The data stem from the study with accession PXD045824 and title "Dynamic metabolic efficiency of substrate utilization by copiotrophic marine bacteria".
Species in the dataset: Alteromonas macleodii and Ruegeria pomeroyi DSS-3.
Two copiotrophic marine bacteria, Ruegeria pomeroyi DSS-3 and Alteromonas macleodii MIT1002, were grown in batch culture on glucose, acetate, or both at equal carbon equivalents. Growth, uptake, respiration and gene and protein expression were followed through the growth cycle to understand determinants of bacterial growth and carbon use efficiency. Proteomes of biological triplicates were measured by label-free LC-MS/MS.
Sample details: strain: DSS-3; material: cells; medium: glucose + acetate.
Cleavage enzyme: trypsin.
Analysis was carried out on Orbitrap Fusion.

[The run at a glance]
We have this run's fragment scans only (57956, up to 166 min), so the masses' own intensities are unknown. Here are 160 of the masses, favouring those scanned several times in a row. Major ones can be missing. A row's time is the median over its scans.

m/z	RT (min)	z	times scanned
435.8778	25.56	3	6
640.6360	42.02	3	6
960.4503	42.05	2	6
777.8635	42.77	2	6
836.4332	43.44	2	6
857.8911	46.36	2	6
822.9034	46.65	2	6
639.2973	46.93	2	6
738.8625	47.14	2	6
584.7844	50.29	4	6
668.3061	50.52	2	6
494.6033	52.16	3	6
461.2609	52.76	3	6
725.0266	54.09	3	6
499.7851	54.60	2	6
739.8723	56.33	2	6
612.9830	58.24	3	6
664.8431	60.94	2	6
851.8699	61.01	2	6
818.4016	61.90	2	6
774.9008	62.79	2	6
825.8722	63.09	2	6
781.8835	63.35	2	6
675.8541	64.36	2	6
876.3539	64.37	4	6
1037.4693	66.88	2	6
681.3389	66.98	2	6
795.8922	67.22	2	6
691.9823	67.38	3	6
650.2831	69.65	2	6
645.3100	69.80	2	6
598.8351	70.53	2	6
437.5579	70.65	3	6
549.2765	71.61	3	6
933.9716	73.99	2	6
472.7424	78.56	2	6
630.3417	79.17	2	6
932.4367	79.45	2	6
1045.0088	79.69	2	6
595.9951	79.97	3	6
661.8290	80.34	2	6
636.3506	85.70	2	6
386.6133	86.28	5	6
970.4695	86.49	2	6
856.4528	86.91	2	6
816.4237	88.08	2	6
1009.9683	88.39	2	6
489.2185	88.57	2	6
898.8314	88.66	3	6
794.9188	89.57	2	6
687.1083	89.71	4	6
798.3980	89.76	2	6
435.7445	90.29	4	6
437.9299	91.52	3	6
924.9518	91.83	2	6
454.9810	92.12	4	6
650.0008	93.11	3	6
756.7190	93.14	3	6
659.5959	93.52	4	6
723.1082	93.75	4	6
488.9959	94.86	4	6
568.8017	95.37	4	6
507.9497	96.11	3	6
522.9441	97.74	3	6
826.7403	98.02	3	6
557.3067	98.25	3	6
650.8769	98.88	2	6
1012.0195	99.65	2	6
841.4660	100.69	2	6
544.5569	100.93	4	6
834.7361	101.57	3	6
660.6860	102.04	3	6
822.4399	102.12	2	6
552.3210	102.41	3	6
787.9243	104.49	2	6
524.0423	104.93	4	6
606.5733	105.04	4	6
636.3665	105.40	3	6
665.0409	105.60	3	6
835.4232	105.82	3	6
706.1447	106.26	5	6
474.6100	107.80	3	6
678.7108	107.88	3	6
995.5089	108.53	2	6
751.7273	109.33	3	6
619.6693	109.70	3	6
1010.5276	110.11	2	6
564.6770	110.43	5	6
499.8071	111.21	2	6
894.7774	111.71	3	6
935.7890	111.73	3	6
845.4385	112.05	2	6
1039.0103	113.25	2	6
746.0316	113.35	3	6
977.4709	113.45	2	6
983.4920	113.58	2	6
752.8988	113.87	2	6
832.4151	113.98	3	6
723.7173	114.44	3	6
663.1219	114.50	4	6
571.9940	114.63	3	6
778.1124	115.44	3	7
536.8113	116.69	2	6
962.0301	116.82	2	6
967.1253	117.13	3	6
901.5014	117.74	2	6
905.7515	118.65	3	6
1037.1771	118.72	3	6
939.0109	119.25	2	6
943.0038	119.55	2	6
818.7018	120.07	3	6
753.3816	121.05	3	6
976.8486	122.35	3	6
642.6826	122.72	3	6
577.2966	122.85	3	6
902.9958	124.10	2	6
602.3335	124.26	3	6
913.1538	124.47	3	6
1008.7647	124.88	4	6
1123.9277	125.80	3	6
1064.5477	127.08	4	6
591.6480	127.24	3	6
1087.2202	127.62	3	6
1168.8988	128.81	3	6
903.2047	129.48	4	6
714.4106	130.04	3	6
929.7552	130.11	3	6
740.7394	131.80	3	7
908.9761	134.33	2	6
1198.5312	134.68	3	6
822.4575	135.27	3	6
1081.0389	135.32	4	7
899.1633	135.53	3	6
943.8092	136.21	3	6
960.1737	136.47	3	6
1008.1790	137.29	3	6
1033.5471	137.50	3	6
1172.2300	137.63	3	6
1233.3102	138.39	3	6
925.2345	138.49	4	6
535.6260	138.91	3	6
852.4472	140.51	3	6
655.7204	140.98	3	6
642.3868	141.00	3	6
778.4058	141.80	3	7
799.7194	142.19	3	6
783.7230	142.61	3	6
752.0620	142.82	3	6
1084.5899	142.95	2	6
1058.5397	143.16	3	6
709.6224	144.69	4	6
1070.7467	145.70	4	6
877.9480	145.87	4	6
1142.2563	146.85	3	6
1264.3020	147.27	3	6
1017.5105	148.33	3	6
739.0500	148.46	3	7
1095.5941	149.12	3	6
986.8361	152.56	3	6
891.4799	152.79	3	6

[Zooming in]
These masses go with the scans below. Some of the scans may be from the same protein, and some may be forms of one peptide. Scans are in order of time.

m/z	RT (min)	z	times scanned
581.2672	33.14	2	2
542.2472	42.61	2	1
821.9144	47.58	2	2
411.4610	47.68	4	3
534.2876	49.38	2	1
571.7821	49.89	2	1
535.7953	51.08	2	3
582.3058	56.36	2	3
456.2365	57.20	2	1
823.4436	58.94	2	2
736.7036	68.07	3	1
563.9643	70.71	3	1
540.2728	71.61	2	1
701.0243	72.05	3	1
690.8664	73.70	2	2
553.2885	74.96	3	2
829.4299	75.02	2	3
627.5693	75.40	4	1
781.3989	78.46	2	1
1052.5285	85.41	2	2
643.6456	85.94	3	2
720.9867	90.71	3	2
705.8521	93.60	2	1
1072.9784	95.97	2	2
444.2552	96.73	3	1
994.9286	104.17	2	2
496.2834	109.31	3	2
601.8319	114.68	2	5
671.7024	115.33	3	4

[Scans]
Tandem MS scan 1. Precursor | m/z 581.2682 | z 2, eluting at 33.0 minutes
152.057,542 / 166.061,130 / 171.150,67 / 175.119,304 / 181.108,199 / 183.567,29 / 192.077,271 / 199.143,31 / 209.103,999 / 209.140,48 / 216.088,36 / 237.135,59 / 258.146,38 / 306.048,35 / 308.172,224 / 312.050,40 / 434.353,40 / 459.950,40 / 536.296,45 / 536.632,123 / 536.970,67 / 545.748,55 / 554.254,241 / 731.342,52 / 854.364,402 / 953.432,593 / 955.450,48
Peaks accounted for:
y1	175.119
y4	554.254
y7	854.364
y8	953.432
y9^2	545.748
b2	209.103
b3	308.172
a2	181.108
internal-HV-CO	209.140
internal-HV	237.135
Shortlist:
* AHVNADTYDR (secure)
From: Acetyl-coenzyme A synthetase (acs, Q5LSF5)

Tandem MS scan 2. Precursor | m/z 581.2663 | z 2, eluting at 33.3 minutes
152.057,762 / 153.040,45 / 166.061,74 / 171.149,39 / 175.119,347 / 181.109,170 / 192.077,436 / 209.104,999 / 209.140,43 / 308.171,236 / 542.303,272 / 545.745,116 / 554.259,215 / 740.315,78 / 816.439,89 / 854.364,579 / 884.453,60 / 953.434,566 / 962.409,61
The same precursor as scan 1 and at about the same time. Shared peaks include that scan's b2, b3, y1, y4, y7, y8 and y9^2.
Peaks accounted for:
y1	175.119
y4	554.259
y6	740.315
y7	854.364
y8	953.434
y9^2	545.745
b2	209.104
b3	308.171
a2	181.109
Shortlist:
* AHVNADTYDR (secure)
From: Acetyl-coenzyme A synthetase (acs, Q5LSF5)

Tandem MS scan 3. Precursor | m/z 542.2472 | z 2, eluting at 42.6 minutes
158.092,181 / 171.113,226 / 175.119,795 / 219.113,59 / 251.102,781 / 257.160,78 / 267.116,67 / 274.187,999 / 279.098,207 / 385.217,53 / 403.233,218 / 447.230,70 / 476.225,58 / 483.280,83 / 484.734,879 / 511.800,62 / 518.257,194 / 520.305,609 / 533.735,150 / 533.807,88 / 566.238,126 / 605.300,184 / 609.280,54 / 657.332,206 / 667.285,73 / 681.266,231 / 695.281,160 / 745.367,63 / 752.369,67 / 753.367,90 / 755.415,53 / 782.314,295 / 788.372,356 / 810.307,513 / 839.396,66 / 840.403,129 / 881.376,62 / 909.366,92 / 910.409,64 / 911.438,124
Peaks accounted for:
y1	175.119
y2	274.187
y3	403.233
y4	518.257
y7^2	484.734
b2	279.098
b4	566.238
b5	681.266
b6	810.307
y1-NH3	158.092
y2-NH3	257.160
y3-H2O	385.217
y5-NH3	657.332
y6-NH3	788.372
y7-NH3^2	476.225
a2	251.102
a6	782.314
parent-NH3^2	533.735
Shortlist:
* DYMRDEVR (secure)
From: ATP-dependent protease ATPase subunit HslU (hslU, Q5LLP0)
Probably mixed in: VAASFGTGSAGR, charge 2, m/z 540.78; its peaks: b2 171.113, y5 447.230, y7 605.300, y8 752.369, y9 839.396

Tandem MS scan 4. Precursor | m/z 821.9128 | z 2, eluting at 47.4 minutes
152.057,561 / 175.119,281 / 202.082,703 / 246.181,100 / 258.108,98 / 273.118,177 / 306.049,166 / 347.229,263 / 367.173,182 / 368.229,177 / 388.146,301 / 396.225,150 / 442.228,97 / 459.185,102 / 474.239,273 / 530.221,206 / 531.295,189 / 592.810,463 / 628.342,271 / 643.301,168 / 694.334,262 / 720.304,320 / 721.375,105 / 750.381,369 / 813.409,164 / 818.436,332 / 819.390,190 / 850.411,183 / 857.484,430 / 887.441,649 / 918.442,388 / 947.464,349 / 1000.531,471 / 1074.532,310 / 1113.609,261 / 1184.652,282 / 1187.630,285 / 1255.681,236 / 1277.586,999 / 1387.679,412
Peaks accounted for:
y2	246.181
y3	347.229
y6	750.381
y7	887.441
y8	1000.531
y9	1113.609
y10	1184.652
y11	1255.681
y11^2	628.342
y13^2	721.375
b2	202.082
b3	273.118
b4	388.146
b5	459.185
b6	530.221
b7	643.301
parent-NH3^2	813.409
internal-ADA	258.108
Shortlist:
* SNADAALLHC(+57.02)KDTVK (secure)
From: Acetyl-coenzyme A synthetase (acs, Q5LSF5)

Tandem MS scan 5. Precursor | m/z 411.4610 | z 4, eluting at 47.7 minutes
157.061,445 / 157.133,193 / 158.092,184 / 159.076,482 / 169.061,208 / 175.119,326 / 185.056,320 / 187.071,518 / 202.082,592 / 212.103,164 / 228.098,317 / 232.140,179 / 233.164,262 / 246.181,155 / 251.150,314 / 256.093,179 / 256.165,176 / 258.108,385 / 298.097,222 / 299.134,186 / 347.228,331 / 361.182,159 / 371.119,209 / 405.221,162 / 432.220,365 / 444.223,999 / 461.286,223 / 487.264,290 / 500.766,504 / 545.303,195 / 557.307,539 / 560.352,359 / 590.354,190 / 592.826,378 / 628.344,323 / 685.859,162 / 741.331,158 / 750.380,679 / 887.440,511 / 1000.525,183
The same neutral mass as scan 4, at another charge and at about the same time. The peaks in common include scan 4's b2, y2, y3, y6, y7, y8 and y11^2.
Peaks accounted for:
y2	246.181
y3	347.228
y5	590.354
y6	750.380
y7	887.440
y7^2	444.223
y8	1000.525
y8^2	500.766
y9^2	557.307
y10^2	592.826
y11^2	628.344
y12^2	685.859
b2	202.082
b2-NH3	185.056
b3-NH3	256.093
b4-NH3	371.119
internal-AD-CO	159.076
internal-AD	187.071
internal-LH	251.150
internal-AAL	256.165
internal-ADA	258.108
internal-HC(+57.02)	298.097
Shortlist:
* SNADAALLHC(+57.02)KDTVK (secure)
From: Acetyl-coenzyme A synthetase (acs, Q5LSF5)

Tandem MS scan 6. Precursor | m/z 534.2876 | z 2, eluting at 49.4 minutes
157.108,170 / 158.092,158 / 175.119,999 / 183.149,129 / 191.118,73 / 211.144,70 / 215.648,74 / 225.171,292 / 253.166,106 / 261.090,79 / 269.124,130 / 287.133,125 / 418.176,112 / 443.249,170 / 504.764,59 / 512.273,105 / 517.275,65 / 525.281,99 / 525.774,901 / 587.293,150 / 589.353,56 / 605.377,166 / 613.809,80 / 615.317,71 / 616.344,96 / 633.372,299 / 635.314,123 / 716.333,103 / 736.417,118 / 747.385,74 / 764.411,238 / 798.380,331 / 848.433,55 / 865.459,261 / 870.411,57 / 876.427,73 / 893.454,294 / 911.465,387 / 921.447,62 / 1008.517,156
Peaks accounted for:
y1	175.119
y5	635.314
y6	798.380
y7	911.465
b5	633.372
b6	764.411
b7	893.454
y1-H2O	157.108
y1-NH3	158.092
y2-NH3	287.133
y3-NH3	418.176
b2-NH3	253.166
b4-NH3	517.275
b5-NH3	616.344
b6-NH3	747.385
b7-NH3	876.427
a5	605.377
a6	736.417
a7	865.459
parent-H2O^2	525.281
parent-NH3^2	525.774
internal-ME	261.090
Shortlist:
* RLYTVMER (secure)
From: ATP-dependent protease ATPase subunit HslU (hslU, Q5LLP0)

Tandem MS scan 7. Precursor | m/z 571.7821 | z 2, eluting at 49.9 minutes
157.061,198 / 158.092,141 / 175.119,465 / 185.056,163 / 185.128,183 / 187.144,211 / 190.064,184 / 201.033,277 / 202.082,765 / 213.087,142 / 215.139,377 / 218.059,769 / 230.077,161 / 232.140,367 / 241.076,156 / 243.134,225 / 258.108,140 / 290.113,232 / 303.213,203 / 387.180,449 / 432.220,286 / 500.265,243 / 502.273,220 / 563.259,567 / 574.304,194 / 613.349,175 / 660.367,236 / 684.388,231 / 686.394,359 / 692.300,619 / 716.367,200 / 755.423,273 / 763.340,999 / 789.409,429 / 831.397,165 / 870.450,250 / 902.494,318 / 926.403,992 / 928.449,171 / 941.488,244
Compared with scan 4, this peptide measures about 500.26 Da lighter. The peaks in common include that scan's b2. Moved by the same mass: scan 4's y7 to 387.180 (y3 here), y8 to 500.265 (y4 here), y9 to 613.349 (y5 here), y10 to 684.388 (y6 here), y11 to 755.423 (y7 here).
Peaks accounted for:
y3	387.180
y4	500.265
y5	613.349
y6	684.388
y7	755.423
y8	870.450
y9	941.488
b2	202.082
b2-NH3	185.056
internal-ADA	258.108
Shortlist:
* SNADAALLHCK (secure)
From: Acetyl-coenzyme A synthetase (acs, Q5LSF5)

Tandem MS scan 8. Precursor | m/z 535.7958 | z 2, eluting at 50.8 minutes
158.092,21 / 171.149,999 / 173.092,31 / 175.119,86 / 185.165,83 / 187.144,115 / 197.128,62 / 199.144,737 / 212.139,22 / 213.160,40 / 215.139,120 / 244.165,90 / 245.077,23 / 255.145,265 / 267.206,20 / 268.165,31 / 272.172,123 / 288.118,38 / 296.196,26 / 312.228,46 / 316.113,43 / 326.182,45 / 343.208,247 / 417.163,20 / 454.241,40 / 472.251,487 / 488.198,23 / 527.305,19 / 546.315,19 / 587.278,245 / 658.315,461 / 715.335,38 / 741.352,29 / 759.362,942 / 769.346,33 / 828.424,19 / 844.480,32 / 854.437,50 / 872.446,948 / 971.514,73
Peaks accounted for:
y1	175.119
y2	272.172
y3	343.208
y4	472.251
y5	587.278
y6	658.315
y7	759.362
y8	872.446
y9	971.514
b2	199.144
b3	312.228
y1-NH3	158.092
y2-NH3	255.145
y3-NH3	326.182
y4-H2O	454.241
y7-H2O	741.352
y8-H2O	854.437
a2	171.149
internal-TA	173.092
internal-VI-CO	185.165
internal-IT-CO	187.144
internal-IT-H2O	197.128
internal-VI	213.160
internal-IT	215.139
internal-DE	245.077
internal-TAD	288.118
internal-ADE	316.113
internal-TADE	417.163
Shortlist:
* VVITADEAPR (secure)
From: Acetyl-coenzyme A synthetase (acs, Q5LSF5)

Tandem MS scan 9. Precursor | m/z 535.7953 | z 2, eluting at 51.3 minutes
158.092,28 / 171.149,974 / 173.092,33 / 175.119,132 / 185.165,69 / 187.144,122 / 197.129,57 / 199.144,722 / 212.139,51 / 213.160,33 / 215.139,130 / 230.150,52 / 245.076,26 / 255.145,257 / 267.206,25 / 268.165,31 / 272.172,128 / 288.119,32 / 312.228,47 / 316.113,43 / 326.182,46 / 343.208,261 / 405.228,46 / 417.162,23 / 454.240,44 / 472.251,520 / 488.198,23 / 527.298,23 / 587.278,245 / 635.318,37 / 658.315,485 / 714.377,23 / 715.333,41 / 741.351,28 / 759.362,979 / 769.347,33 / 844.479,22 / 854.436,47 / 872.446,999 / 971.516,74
The same precursor as scan 8. Recurring here: scan 8's y2, y3, y4, y5, y6, y7, y8 and y9.
Peaks accounted for:
y1	175.119
y2	272.172
y3	343.208
y4	472.251
y5	587.278
y6	658.315
y7	759.362
y8	872.446
y9	971.516
b2	199.144
b3	312.228
y1-NH3	158.092
y2-NH3	255.145
y3-NH3	326.182
y4-H2O	454.240
y7-H2O	741.351
y8-H2O	854.436
a2	171.149
internal-TA	173.092
internal-VI-CO	185.165
internal-IT-CO	187.144
internal-IT-H2O	197.129
internal-VI	213.160
internal-IT	215.139
internal-DE	245.076
internal-TAD	288.119
internal-ADE	316.113
internal-TADE	417.162
Shortlist:
* VVITADEAPR (secure)
From: Acetyl-coenzyme A synthetase (acs, Q5LSF5)

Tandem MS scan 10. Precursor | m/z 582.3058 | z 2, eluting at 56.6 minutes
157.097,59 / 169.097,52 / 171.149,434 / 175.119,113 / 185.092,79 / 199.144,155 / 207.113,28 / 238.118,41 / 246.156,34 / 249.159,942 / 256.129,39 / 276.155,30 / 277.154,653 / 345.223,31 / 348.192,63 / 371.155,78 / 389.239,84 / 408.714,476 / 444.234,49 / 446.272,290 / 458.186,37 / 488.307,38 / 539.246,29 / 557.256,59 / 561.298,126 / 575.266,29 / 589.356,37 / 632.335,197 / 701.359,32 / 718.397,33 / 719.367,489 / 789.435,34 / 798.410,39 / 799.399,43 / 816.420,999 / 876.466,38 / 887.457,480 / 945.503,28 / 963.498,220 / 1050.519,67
Peaks accounted for:
y1	175.119
y2	246.156
y3	345.223
y4	446.272
y5	561.298
y6	632.335
y7	719.367
y8	816.420
y8^2	408.714
y9	887.457
y9^2	444.234
y10	1050.519
b2	277.154
b3	348.192
y7-H2O	701.359
y8-H2O	798.410
y8-NH3	799.399
a2	249.159
internal-PS-CO	157.097
internal-AP	169.097
internal-PS	185.092
internal-APS-H2O	238.118
internal-APS	256.129
internal-PSAD	371.155
Shortlist:
* LYAPSADTVAR (secure)
From: Acetyl-coenzyme A synthetase (acs, Q5LSF5)
Probably mixed in: VVSSAETVLEK, charge 2, m/z 581.32; its peaks: b2 199.144, y2 276.155, y3 389.239, y4 488.307, y5 589.356, y6 718.397, y7 789.435, y8 876.466, y9 963.498

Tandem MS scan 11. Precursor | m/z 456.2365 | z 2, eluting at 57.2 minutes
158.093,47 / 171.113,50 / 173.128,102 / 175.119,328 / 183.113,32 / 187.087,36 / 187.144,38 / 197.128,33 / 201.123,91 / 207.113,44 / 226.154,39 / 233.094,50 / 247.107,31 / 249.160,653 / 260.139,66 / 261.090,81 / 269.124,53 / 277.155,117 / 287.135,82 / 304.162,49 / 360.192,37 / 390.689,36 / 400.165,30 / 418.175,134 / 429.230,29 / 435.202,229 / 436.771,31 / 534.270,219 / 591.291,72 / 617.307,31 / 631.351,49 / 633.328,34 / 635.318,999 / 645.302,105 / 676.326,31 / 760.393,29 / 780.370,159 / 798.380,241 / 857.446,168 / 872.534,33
Against scan 6, this peptide measures about 156.10 Da lighter. Recurring here: that scan's y1, y5 and y6.
Peaks accounted for:
y1	175.119
y2	304.162
y3	435.202
y4	534.270
y5	635.318
y6	798.380
b2	277.155
y1-NH3	158.093
y2-NH3	287.135
y3-NH3	418.175
y5-H2O	617.307
y6-H2O	780.370
y6-H2O^2	390.689
b3-H2O	360.192
a2	249.160
internal-TV-CO	173.128
internal-TV-H2O	183.113
internal-TV	201.123
internal-ME-CO	233.094
internal-ME	261.090
Shortlist:
* LYTVMER (secure)
From: ATP-dependent protease ATPase subunit HslU (hslU, Q5LLP0)

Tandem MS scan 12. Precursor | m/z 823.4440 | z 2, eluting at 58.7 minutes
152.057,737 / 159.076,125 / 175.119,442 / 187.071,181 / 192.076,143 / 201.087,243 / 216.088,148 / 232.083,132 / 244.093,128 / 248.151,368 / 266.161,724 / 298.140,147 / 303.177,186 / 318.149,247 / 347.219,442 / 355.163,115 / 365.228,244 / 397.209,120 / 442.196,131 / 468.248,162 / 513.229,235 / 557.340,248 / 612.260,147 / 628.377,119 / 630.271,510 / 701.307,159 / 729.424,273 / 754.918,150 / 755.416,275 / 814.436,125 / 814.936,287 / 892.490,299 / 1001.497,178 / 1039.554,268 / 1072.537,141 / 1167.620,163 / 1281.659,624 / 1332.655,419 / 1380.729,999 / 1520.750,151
Peaks accounted for:
y1	175.119
y5	557.340
y6	628.377
y7	729.424
y8	892.490
y9	1039.554
y10	1167.620
y11	1281.659
y12	1380.729
y13^2	754.918
b2	266.161
b3	365.228
b2-H2O	248.151
b3-H2O	347.219
parent-H2O^2	814.436
parent-NH3^2	814.936
Shortlist:
* HKVNQFYTAPTAIR (secure)
From: Acetyl-coenzyme A synthetase (acs, Q5LSF5)

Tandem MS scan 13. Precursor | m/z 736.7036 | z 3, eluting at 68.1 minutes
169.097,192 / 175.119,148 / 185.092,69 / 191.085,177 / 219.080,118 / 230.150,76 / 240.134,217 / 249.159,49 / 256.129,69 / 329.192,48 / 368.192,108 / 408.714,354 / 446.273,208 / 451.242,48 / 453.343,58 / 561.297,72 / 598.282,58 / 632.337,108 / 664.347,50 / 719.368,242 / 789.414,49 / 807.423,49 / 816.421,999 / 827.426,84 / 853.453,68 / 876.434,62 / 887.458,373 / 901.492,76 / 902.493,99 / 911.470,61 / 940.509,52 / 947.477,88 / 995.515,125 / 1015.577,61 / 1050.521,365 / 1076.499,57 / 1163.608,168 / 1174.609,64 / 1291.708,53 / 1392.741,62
Relative to scan 10, this peptide measures about 1044.49 Da heavier. Recurring here: that scan's y4, y5, y6, y7, y8, y8^2, y9 and y10.
Peaks accounted for:
y1	175.119
y4	446.273
y5	561.297
y6	632.337
y7	719.368
y8	816.421
y8^2	408.714
y9	887.458
y10	1050.521
y11	1163.608
y12	1291.708
y13	1392.741
y17^2	911.470
y19^2	995.515
b2	219.080
a2	191.085
internal-PA	169.097
internal-SP	185.092
internal-TK	230.150
internal-PAA	240.134
internal-SPA	256.129
internal-PAAQ	368.192
internal-PAAQTE	598.282
Shortlist:
* MSPAAQTETKLYAPSADTVAR (secure)
From: Acetyl-coenzyme A synthetase (acs, Q5LSF5)

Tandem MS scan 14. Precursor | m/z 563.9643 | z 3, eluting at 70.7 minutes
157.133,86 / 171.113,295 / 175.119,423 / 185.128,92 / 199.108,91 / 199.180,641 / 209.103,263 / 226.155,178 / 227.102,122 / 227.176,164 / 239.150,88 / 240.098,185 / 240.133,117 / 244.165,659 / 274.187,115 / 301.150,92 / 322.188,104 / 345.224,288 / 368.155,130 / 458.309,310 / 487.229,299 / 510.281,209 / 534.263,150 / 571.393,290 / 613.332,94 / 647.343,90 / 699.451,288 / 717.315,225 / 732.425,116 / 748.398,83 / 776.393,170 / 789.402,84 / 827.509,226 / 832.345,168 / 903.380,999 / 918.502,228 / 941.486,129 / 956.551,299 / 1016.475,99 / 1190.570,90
Peaks accounted for:
y2	244.165
y8^2	510.281
y2-H2O	226.155
b2-H2O	239.150
b2-NH3	240.133
Shortlist:
* KQLADDLRDEVYPK (uncertain)
From: ATP-dependent protease ATPase subunit HslU (hslU, Q5LLP0), if the peptide is right
Probably mixed in: AVEQQILAVR, charge 2, m/z 563.83; its peaks: b2 171.113, y1 175.119, y2 274.187, y3 345.224, y4 458.309, y5 571.393, y6 699.451, y7 827.509, y8 956.551

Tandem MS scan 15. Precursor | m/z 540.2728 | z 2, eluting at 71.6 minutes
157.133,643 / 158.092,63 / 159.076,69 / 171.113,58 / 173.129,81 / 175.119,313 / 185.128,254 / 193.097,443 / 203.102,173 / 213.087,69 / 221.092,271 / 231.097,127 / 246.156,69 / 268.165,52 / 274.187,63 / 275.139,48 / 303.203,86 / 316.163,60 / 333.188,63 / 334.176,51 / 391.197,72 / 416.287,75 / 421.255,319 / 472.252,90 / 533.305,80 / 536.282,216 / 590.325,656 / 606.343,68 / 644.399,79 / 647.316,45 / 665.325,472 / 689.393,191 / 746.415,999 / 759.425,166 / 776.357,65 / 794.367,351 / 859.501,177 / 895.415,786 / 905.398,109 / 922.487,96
Peaks accounted for:
y1	175.119
y2	274.187
y3	421.255
y4	536.282
y5	665.325
y6	794.367
y7	895.415
b2	185.128
y1-NH3	158.092
y5-H2O	647.316
y6-H2O	776.357
b3-H2O	268.165
a2	157.133
internal-TE-CO	203.102
internal-TE-H2O	213.087
internal-TE	231.097
Shortlist:
* ALTEEDFVR (secure)
From: ATP-dependent protease ATPase subunit HslU (hslU, Q5LLP0)
Probably mixed in: GYIGVGSLGTR, charge 2, m/z 540.30; its peaks: b2 221.092, y3 333.188, b3 334.176, b4 391.197, y5 533.305, y6 590.325, y7 689.393, y8 746.415, y9 859.501

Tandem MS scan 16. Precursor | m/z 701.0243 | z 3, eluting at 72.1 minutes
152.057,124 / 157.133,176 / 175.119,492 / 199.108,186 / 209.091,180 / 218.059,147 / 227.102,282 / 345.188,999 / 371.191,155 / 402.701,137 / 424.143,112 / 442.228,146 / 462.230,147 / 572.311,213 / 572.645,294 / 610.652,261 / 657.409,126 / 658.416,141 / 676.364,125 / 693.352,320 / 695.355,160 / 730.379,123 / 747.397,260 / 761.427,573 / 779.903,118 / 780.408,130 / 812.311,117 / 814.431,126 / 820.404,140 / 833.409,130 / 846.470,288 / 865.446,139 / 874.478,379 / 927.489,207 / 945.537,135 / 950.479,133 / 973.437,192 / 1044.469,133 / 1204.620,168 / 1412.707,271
Peaks accounted for:
y1	175.119
y4	462.230
y6^2	345.188
y7^2	402.701
y14^2	730.379
y17^3	610.652
b9	927.489
b14	1412.707
y9-NH3	973.437
y10-NH3	1044.469
parent-NH3^3	695.355
internal-IAGE	371.191
Shortlist:
* AAEDRVITAIAGEDAREGTR (probable)
From: ATP-dependent protease ATPase subunit HslU (hslU, Q5LLP0)

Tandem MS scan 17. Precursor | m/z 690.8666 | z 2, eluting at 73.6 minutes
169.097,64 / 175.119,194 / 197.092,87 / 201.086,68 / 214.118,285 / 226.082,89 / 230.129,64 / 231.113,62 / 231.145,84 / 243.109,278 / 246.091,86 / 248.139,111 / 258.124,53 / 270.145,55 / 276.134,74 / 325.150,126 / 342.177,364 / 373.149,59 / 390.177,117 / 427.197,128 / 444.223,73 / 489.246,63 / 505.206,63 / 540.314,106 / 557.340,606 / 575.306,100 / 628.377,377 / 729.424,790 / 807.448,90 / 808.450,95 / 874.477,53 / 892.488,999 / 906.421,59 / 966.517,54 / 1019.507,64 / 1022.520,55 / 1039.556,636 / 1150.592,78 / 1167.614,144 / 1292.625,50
Against scan 12, the neutral mass is about 265.15 Da lighter. Recurring here: that scan's y1, y5, y6, y7, y8, y9 and y10.
Peaks accounted for:
y1	175.119
y5	557.340
y6	628.377
y7	729.424
y8	892.488
y9	1039.556
y10	1167.614
b2	214.118
b3	342.177
b4	489.246
y5-NH3	540.314
y8-H2O	874.477
y9-NH3	1022.520
y10-NH3	1150.592
y10-H2O^2	575.306
b2-NH3	197.092
b3-NH3	325.150
internal-AP	169.097
internal-NQ	243.109
internal-QF-CO	248.139
internal-TAP	270.145
internal-QF	276.134
internal-NQF	390.177
Shortlist:
* VNQFYTAPTAIR (secure)
From: Acetyl-coenzyme A synthetase (acs, Q5LSF5)

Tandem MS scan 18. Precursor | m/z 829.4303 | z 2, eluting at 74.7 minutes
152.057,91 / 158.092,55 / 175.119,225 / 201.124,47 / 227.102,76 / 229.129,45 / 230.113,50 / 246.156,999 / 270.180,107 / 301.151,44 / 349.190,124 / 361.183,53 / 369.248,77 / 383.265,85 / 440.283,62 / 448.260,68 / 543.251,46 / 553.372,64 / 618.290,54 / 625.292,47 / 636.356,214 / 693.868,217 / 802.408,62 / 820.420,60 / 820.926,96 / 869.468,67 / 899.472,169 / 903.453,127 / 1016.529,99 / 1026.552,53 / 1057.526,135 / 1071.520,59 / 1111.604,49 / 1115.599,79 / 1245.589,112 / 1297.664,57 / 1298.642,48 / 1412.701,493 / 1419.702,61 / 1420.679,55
Peaks accounted for:
y1	175.119
y2	246.156
y3	361.183
y6	618.290
y8	802.408
y9	903.453
y10	1016.529
y11	1115.599
y12^2	636.356
y13^2	693.868
b5	543.251
b11	1111.604
b13	1297.664
b14	1412.701
y1-NH3	158.092
y2-NH3	229.129
b6-NH3	625.292
parent-H2O^2	820.420
parent-NH3^2	820.926
Shortlist:
* AAEDRVITAIAGEDAR (secure)
From: ATP-dependent protease ATPase subunit HslU (hslU, Q5LLP0)

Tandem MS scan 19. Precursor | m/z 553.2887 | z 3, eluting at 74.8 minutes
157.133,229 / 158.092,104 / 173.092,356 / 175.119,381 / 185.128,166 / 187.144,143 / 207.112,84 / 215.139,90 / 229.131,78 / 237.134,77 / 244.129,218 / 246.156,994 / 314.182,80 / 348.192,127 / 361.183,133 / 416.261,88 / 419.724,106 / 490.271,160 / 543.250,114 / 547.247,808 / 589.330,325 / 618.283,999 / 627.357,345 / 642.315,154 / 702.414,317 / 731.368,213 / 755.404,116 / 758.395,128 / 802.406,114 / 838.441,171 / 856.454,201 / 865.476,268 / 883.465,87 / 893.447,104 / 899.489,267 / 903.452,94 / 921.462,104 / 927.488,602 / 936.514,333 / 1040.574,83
The same neutral mass as scan 18, at another charge and at about the same time. Recurring here: that scan's b5, y1, y2, y3, y6, y8 and y9.
Peaks accounted for:
y1	175.119
y2	246.156
y3	361.183
y5	547.247
y6	618.283
y7	731.368
y8	802.406
y9	903.452
y14^2	758.395
b5	543.250
b6	642.315
b7	755.404
b8	856.454
b9	927.488
b10	1040.574
y1-NH3	158.092
y2-NH3	229.131
y12-H2O^2	627.357
b8-H2O	838.441
b8-H2O^2	419.724
a3	244.129
a9	899.489
internal-AI-CO	157.133
internal-TA	173.092
internal-AI	185.128
internal-IT-CO	187.144
internal-IT	215.139
Shortlist:
* AAEDRVITAIAGEDAR (secure)
From: ATP-dependent protease ATPase subunit HslU (hslU, Q5LLP0)

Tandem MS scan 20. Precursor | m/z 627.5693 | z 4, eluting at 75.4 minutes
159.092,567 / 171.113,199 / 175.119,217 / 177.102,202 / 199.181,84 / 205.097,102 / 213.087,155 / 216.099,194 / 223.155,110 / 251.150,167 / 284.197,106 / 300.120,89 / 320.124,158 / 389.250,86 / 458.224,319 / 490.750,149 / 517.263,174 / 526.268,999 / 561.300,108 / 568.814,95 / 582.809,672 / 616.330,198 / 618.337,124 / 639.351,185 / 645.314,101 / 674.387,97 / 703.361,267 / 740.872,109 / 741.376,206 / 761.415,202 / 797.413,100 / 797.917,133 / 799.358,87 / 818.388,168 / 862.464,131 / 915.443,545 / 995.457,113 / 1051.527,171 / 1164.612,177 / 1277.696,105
Peaks accounted for:
y6	616.330
y7	703.361
y8	818.388
y9	915.443
y9^2	458.224
b2	251.150
b9^2	490.750
b10	1051.527
b10^2	526.268
b11	1164.612
b11^2	582.809
b12	1277.696
b12^2	639.351
b10-H2O^2	517.263
a2	223.155
internal-PD	213.087
internal-PDS	300.120
immonium W	159.092
Shortlist:
* HLATRGDQTAIIWEPDSPTEAAK (probable)
From: Acetyl-coenzyme A synthetase (acs, Q5LSF5)

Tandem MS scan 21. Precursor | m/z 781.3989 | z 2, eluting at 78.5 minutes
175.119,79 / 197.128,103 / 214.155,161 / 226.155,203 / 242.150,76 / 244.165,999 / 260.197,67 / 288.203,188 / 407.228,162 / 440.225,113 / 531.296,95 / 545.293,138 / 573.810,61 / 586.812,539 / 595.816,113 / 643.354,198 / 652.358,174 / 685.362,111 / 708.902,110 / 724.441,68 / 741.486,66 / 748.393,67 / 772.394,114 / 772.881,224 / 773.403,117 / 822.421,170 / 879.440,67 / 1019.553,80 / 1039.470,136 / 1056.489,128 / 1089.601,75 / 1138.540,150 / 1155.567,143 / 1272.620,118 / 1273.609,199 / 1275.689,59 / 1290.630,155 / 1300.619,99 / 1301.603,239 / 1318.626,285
Peaks accounted for:
y2	244.165
y3	407.228
y8	1019.553
b2	242.150
b9	1056.489
b10	1155.567
b11	1318.626
y2-H2O	226.155
b9-NH3	1039.470
b10-NH3	1138.540
b11-H2O	1300.619
b11-NH3	1301.603
a2	214.155
a11	1290.630
parent-H2O^2	772.394
parent-NH3^2	772.881
Shortlist:
* QLADDLRDEVYPK (probable)
From: ATP-dependent protease ATPase subunit HslU (hslU, Q5LLP0)

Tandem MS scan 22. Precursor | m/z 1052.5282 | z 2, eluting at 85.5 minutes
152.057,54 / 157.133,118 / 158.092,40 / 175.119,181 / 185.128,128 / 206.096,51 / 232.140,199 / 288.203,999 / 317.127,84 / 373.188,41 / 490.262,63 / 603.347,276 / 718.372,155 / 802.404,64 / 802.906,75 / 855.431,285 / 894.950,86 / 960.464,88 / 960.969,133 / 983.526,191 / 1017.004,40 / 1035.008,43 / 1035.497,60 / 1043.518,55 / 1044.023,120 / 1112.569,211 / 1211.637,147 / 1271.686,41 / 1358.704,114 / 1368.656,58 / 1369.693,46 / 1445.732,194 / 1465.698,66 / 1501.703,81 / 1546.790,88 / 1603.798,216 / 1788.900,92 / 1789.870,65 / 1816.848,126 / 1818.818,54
Peaks accounted for:
y1	175.119
y2	288.203
y4	490.262
y5	603.347
y6	718.372
y7	855.431
y8	983.526
y9	1112.569
y10	1211.637
y11	1358.704
y12	1445.732
y13	1546.790
y14	1603.798
y14^2	802.404
y16	1788.900
y16^2	894.950
y17^2	960.464
y18^2	1017.004
b2	185.128
b4	373.188
b14	1501.703
b17	1816.848
y1-NH3	158.092
b13-H2O	1368.656
a2	157.133
parent-H2O^2	1043.518
parent-NH3^2	1044.023
internal-MGQ	317.127
y14^2 13C	802.906
y17^2 13C	960.969
Shortlist:
* ALMGQGTSFVEKHDLSDLR (secure)
From: Acetyl-coenzyme A synthetase (acs, Q5LSF5)

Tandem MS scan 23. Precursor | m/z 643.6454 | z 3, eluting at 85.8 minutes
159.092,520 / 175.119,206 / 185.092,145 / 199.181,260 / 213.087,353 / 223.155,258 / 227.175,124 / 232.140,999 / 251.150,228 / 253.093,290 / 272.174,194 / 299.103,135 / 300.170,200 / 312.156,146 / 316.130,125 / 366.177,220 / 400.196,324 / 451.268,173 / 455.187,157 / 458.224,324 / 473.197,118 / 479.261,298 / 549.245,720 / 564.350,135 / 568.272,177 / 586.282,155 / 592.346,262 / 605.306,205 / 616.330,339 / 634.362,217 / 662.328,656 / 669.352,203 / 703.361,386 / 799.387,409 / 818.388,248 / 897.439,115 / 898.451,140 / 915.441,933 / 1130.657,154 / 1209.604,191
Against scan 20, this peptide measures about 578.33 Da lighter. Recurring here: scan 20's y6, y7, y8, y9 and y9^2. Shifted by that mass: scan 20's b10 to 473.197 (b5 here), b11 to 586.282 (b6 here).
Peaks accounted for:
y6	616.330
y7	703.361
y8	818.388
y9	915.441
y9^2	458.224
b5	473.197
b6	586.282
b5-H2O	455.187
b6-H2O	568.272
immonium W	159.092
Shortlist:
* GDQTAIIWEPDSPTEAAK (probable)
From: Acetyl-coenzyme A synthetase (acs, Q5LSF5)
Probably mixed in: LLDHIKPDVVHIMADGR, charge 3, m/z 643.68; its peaks: y1 175.119, b2 227.175, y2 232.140, b4 479.261, y5 549.245, b5 592.346, y6 662.328, y7 799.387, y8 898.451, b10 1130.657, y11 1209.604

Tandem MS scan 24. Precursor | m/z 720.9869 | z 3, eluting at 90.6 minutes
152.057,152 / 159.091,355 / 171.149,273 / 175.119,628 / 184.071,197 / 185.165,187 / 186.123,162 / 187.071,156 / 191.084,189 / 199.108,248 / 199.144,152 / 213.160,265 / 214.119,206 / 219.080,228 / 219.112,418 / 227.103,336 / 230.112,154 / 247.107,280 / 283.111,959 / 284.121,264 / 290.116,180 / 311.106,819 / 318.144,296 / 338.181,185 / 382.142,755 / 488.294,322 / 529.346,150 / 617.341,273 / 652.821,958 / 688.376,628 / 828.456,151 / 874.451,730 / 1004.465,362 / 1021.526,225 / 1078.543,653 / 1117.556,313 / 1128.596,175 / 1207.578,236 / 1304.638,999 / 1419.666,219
Peaks accounted for:
y1	175.119
y4	488.294
y5	617.341
y6	688.376
y7	874.451
y8	1021.526
y9	1078.543
y10	1207.578
y11	1304.638
y11^2	652.821
y12	1419.666
b2	311.106
b3	382.142
b2-CH4SO	247.107
b3-CH4SO	318.144
a2	283.111
internal-GK	186.123
internal-AD	187.071
internal-SM-CO	191.084
internal-PE-CO	199.108
internal-SM	219.080
internal-PE	227.103
internal-AAS	230.112
internal-ASM	290.116
immonium W	159.091
Shortlist:
* M(+15.99)YAASMADPEGFWAEQGKR (secure)
From: Acetyl-coenzyme A synthetase (acs, Q5LSF5)

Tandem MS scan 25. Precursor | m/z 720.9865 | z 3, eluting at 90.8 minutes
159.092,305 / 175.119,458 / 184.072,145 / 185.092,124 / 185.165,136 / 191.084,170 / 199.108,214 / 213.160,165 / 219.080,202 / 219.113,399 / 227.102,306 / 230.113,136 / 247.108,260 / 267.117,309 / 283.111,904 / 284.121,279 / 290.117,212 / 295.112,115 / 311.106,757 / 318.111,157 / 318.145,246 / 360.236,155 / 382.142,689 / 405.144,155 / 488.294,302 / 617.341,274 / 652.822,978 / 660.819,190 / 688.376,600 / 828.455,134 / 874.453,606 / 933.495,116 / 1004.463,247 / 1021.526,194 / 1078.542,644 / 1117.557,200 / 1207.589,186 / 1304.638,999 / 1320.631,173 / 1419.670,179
Same precursor as scan 24 and at about the same time. The peaks in common include scan 24's y6, y7, y8, y9, y10, y11, y11^2 and y12.
Peaks accounted for:
y1	175.119
y3	360.236
y4	488.294
y5	617.341
y6	688.376
y7	874.453
y8	1021.526
y9	1078.542
y10	1207.589
y11	1304.638
y11^2	652.822
y12	1419.670
b2	311.106
b3	382.142
b2-CH4SO	247.108
b3-CH4SO	318.145
a2	283.111
internal-SM-CO	191.084
internal-PE-CO	199.108
internal-SM	219.080
internal-PE	227.102
internal-AAS	230.113
internal-ASM	290.117
internal-MAD	318.111
internal-SMAD	405.144
immonium W	159.092
Shortlist:
* M(+15.99)YAASMADPEGFWAEQGKR (probable)
From: Acetyl-coenzyme A synthetase (acs, Q5LSF5)

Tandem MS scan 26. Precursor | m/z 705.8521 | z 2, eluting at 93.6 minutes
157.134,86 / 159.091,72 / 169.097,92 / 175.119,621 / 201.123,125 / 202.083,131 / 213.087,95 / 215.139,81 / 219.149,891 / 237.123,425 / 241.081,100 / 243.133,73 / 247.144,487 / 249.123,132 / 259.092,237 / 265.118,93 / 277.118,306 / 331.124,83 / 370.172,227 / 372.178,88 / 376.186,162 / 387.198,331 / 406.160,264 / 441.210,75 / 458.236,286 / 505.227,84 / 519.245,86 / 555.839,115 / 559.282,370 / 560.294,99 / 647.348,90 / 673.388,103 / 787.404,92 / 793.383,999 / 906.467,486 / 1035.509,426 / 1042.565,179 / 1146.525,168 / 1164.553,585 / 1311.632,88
Peaks accounted for:
y1	175.119
y3	387.198
y4	458.236
y5	559.282
y7	793.383
y8	906.467
y9	1035.509
y10	1164.553
y11	1311.632
b2	247.144
b3	376.186
b4	505.227
y3-NH3	370.172
y4-NH3	441.210
a2	219.149
internal-AP	169.097
internal-LS	201.123
internal-PD	213.087
internal-EL-CO	215.139
internal-EE-H2O	241.081
internal-EL	243.133
internal-FT	249.123
internal-EE	259.092
internal-FE	277.118
internal-EEL	372.178
internal-FEE	406.160
internal-FEEL	519.245
Shortlist:
* VFEELSFTAPDR (probable)
From: ATP-dependent protease ATPase subunit HslU (hslU, Q5LLP0)

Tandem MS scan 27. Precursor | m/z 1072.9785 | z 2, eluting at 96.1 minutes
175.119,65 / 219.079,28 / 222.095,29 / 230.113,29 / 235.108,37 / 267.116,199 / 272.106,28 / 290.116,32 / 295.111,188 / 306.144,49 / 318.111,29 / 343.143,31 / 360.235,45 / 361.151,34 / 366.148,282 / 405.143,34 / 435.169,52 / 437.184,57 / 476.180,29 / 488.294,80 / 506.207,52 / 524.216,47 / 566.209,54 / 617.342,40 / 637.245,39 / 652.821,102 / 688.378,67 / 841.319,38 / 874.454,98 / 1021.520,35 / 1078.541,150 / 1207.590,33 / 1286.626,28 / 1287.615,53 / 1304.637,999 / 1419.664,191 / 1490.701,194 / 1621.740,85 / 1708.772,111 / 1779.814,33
Against scan 25, the neutral mass is about 16.00 Da lighter. Shared peaks include scan 25's y6, y7, y8, y9, y10, y11, y11^2 and y12. Shifted by that mass: scan 25's b2 to 295.111, b3 to 366.148.
Peaks accounted for:
y1	175.119
y3	360.235
y4	488.294
y5	617.342
y6	688.378
y7	874.454
y8	1021.520
y9	1078.541
y10	1207.590
y11	1304.637
y11^2	652.821
y12	1419.664
y13	1490.701
y14	1621.740
y15	1708.772
y16	1779.814
b2	295.111
b3	366.148
b4	437.184
b5	524.216
b8	841.319
y11-H2O	1286.626
y11-NH3	1287.615
b5-H2O	506.207
b6-H2O	637.245
a2	267.116
internal-SM	219.079
internal-AAS	230.113
internal-YA	235.108
internal-ASM-H2O	272.106
internal-ASM	290.116
internal-YAA	306.144
internal-MAD	318.111
internal-AASM	361.151
internal-SMAD	405.143
Shortlist:
* MYAASMADPEGFWAEQGKR (secure)
From: Acetyl-coenzyme A synthetase (acs, Q5LSF5)

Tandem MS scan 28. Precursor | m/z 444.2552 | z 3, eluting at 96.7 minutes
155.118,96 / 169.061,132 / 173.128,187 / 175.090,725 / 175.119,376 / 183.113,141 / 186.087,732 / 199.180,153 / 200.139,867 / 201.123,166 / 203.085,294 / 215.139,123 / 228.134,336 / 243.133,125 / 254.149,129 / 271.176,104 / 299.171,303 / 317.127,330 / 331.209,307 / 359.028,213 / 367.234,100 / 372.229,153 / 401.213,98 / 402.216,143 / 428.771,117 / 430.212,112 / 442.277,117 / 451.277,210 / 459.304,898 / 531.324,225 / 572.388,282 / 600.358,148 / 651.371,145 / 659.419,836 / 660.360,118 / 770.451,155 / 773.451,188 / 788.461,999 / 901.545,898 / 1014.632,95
Peaks accounted for:
y4	459.304
y5	572.388
y6	659.419
y7	788.461
y8	901.545
y8^2	451.277
y9	1014.632
y11^2	600.358
b2	203.085
b3	317.127
b4	430.212
y4-NH3	442.277
y7-H2O	770.451
a2	175.090
a4	402.216
internal-SL-CO	173.128
internal-SL-H2O	183.113
internal-AN	186.087
internal-NI-CO	200.139
internal-SL	201.123
internal-LE-CO	215.139
internal-NI	228.134
internal-LE	243.133
internal-ANI	299.171
Shortlist:
* MANILESLGVRK (secure)
From: Acetyl-coenzyme A synthetase (acs, Q5LSF5)

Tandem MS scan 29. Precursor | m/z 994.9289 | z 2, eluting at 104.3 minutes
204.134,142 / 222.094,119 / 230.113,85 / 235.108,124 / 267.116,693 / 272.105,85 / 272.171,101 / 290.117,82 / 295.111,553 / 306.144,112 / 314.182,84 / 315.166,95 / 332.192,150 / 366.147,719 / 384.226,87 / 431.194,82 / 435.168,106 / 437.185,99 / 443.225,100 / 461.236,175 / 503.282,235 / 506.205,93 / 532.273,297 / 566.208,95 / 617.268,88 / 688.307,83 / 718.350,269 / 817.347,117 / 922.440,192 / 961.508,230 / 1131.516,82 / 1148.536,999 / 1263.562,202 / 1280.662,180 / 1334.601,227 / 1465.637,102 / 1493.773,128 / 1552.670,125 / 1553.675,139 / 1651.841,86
Relative to scan 27, the neutral mass is about 156.10 Da lighter. Recurring here: scan 27's b2, b3 and b4. Moved by the same mass: scan 27's y3 to 204.134 (y2 here), y4 to 332.192 (y3 here), y5 to 461.236 (y4 here), y6 to 532.273 (y5 here), y7 to 718.350 (y6 here).
Peaks accounted for:
y2	204.134
y3	332.192
y4	461.236
y5	532.273
y6	718.350
y8	922.440
y10	1148.536
y11	1263.562
y12	1334.601
y13	1465.637
y14	1552.670
b2	295.111
b3	366.147
b4	437.185
y3-H2O	314.182
y3-NH3	315.166
y4-H2O	443.225
y10-NH3	1131.516
b5-H2O	506.205
a2	267.116
internal-AAS	230.113
internal-YA	235.108
internal-ASM-H2O	272.105
internal-ASM	290.117
internal-YAA	306.144
internal-PEGF	431.194
internal-PEGFW	617.268
internal-PEGFWA	688.307
y14 13C	1553.675
Shortlist:
* MYAASMADPEGFWAEQGK (secure)
From: Acetyl-coenzyme A synthetase (acs, Q5LSF5)
Probably mixed in: LPQSAGGVGYVPYENLIGR, charge 2, m/z 995.52; its peaks: y8 961.508, y11 1280.662, y14 1493.773, y16 1651.841

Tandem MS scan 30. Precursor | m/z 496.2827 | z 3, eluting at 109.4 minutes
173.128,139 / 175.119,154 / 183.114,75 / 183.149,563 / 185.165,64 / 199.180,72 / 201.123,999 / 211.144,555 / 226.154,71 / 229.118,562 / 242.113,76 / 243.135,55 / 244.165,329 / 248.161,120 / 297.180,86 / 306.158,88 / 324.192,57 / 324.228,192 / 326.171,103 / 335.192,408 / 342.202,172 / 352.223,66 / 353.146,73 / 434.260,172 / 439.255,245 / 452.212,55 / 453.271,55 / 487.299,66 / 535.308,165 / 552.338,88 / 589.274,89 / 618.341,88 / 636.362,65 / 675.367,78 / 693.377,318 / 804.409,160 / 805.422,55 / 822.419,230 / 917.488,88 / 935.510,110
Peaks accounted for:
y2	248.161
y3	335.192
y4	434.260
y5	535.308
y6	636.362
y7	693.377
y8	822.419
y9	935.510
b2	229.118
b3	342.202
b4	439.255
b5	552.338
y6-H2O	618.341
y7-H2O	675.367
y8-H2O	804.409
y9-H2O	917.488
b3-H2O	324.192
a2	201.123
internal-LP-CO	183.149
internal-LP	211.144
internal-IE	243.135
internal-LLP	324.228
internal-PLIE	453.271
Shortlist:
* DLLPLIEGTTVSTK (secure)
From: ATP-dependent protease ATPase subunit HslU (hslU, Q5LLP0)

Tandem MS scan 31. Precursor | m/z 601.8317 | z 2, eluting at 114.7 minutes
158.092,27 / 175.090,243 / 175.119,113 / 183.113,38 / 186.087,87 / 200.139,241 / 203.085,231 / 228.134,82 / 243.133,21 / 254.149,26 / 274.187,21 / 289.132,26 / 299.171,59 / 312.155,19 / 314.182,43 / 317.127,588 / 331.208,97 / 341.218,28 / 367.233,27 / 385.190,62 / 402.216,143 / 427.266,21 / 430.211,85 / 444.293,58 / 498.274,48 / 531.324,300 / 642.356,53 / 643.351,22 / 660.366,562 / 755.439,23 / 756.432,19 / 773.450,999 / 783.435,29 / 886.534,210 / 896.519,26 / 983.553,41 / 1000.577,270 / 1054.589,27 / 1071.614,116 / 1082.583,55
Against scan 28, the neutral mass is about 128.09 Da lighter. The peaks in common include that scan's b2, b3 and b4. Moved by the same mass: scan 28's y4 to 331.208 (y3 here), y5 to 444.293 (y4 here), y6 to 531.324 (y5 here), y7 to 660.366 (y6 here), y8 to 773.450 (y7 here).
Peaks accounted for:
y1	175.119
y2	274.187
y3	331.208
y4	444.293
y5	531.324
y6	660.366
y7	773.450
y8	886.534
y9	1000.577
y10	1071.614
b2	203.085
b3	317.127
b4	430.211
y1-NH3	158.092
y3-NH3	314.182
y4-NH3	427.266
y6-H2O	642.356
y7-H2O	755.439
y9-NH3	983.553
y10-NH3	1054.589
a2	175.090
a3	289.132
a4	402.216
internal-AN	186.087
internal-NI-CO	200.139
internal-NI	228.134
internal-LE	243.133
internal-ANI	299.171
internal-NIL	341.218
Shortlist:
* MANILESLGVR (secure)
From: Acetyl-coenzyme A synthetase (acs, Q5LSF5)

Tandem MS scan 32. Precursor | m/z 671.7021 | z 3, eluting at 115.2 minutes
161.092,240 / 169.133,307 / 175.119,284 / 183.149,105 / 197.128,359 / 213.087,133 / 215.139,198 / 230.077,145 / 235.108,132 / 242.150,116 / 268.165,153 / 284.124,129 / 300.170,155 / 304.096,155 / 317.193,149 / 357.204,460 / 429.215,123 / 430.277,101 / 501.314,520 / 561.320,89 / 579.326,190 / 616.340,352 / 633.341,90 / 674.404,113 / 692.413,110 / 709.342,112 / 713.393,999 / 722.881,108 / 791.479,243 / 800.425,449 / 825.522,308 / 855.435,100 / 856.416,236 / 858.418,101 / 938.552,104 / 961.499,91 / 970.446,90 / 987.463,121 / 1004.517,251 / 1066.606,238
Peaks accounted for:
y1	175.119
y3	317.193
y4	430.277
y5	501.314
y6	616.340
y7	713.393
y7^2	357.204
y8	800.425
y10	1004.517
b3	242.150
b6	579.326
b7	692.413
b8	791.479
b9	938.552
b11	1066.606
y3-NH3	300.170
b6-H2O	561.320
b7-H2O	674.404
internal-PD	213.087
internal-FS	235.108
internal-PDA	284.124
Shortlist:
* IGAIHSIVFAGFSPDALAAR (secure)
From: Acetyl-coenzyme A synthetase (acs, Q5LSF5)

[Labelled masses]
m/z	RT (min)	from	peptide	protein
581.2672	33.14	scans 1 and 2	AHVNADTYDR	acs
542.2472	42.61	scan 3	DYMRDEVR	hslU
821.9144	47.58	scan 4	SNADAALLHC(+57.02)KDTVK	acs
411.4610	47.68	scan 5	SNADAALLHC(+57.02)KDTVK	acs
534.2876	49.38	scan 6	RLYTVMER	hslU
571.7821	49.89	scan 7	SNADAALLHCK	acs
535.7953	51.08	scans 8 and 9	VVITADEAPR	acs
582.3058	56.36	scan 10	LYAPSADTVAR	acs
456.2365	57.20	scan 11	LYTVMER	hslU
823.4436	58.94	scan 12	HKVNQFYTAPTAIR	acs
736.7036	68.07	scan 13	MSPAAQTETKLYAPSADTVAR	acs
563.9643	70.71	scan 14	KQLADDLRDEVYPK (uncertain)	hslU, if the peptide is right
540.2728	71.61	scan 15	ALTEEDFVR	hslU
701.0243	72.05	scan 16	AAEDRVITAIAGEDAREGTR	hslU
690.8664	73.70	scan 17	VNQFYTAPTAIR	acs
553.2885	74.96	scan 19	AAEDRVITAIAGEDAR	hslU
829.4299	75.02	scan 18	AAEDRVITAIAGEDAR	hslU
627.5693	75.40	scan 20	HLATRGDQTAIIWEPDSPTEAAK	acs
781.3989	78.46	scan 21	QLADDLRDEVYPK	hslU
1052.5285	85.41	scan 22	ALMGQGTSFVEKHDLSDLR	acs
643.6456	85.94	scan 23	GDQTAIIWEPDSPTEAAK	acs
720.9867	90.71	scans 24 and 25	M(+15.99)YAASMADPEGFWAEQGKR	acs
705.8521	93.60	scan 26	VFEELSFTAPDR	hslU
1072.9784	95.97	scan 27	MYAASMADPEGFWAEQGKR	acs
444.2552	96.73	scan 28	MANILESLGVRK	acs
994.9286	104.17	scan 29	MYAASMADPEGFWAEQGK	acs
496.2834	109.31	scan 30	DLLPLIEGTTVSTK	hslU
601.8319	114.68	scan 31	MANILESLGVR	acs
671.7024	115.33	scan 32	IGAIHSIVFAGFSPDALAAR	acs

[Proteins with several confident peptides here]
- Scans 1, 2, 4, 5, 7, 8, 9, 10, 12, 13, 17, 20, 22, 23, 24, 25, 27, 28, 29, 31 and 32: 16 peptides of Acetyl-coenzyme A synthetase (acs, Q5LSF5). These scans cover residues 1-50, 90-112, 126-137, 161-180, 188-197, 206-220 and 353-385 of its 654 residues.
- Scans 3, 6, 11, 15, 16, 18, 19, 21, 26 and 30: 9 peptides of ATP-dependent protease ATPase subunit HslU (hslU, Q5LLP0). These scans cover residues 39-51, 113-120, 126-145, 272-285, 326-334 and 386-405 of its 435 residues. Scan 14 may belong here too.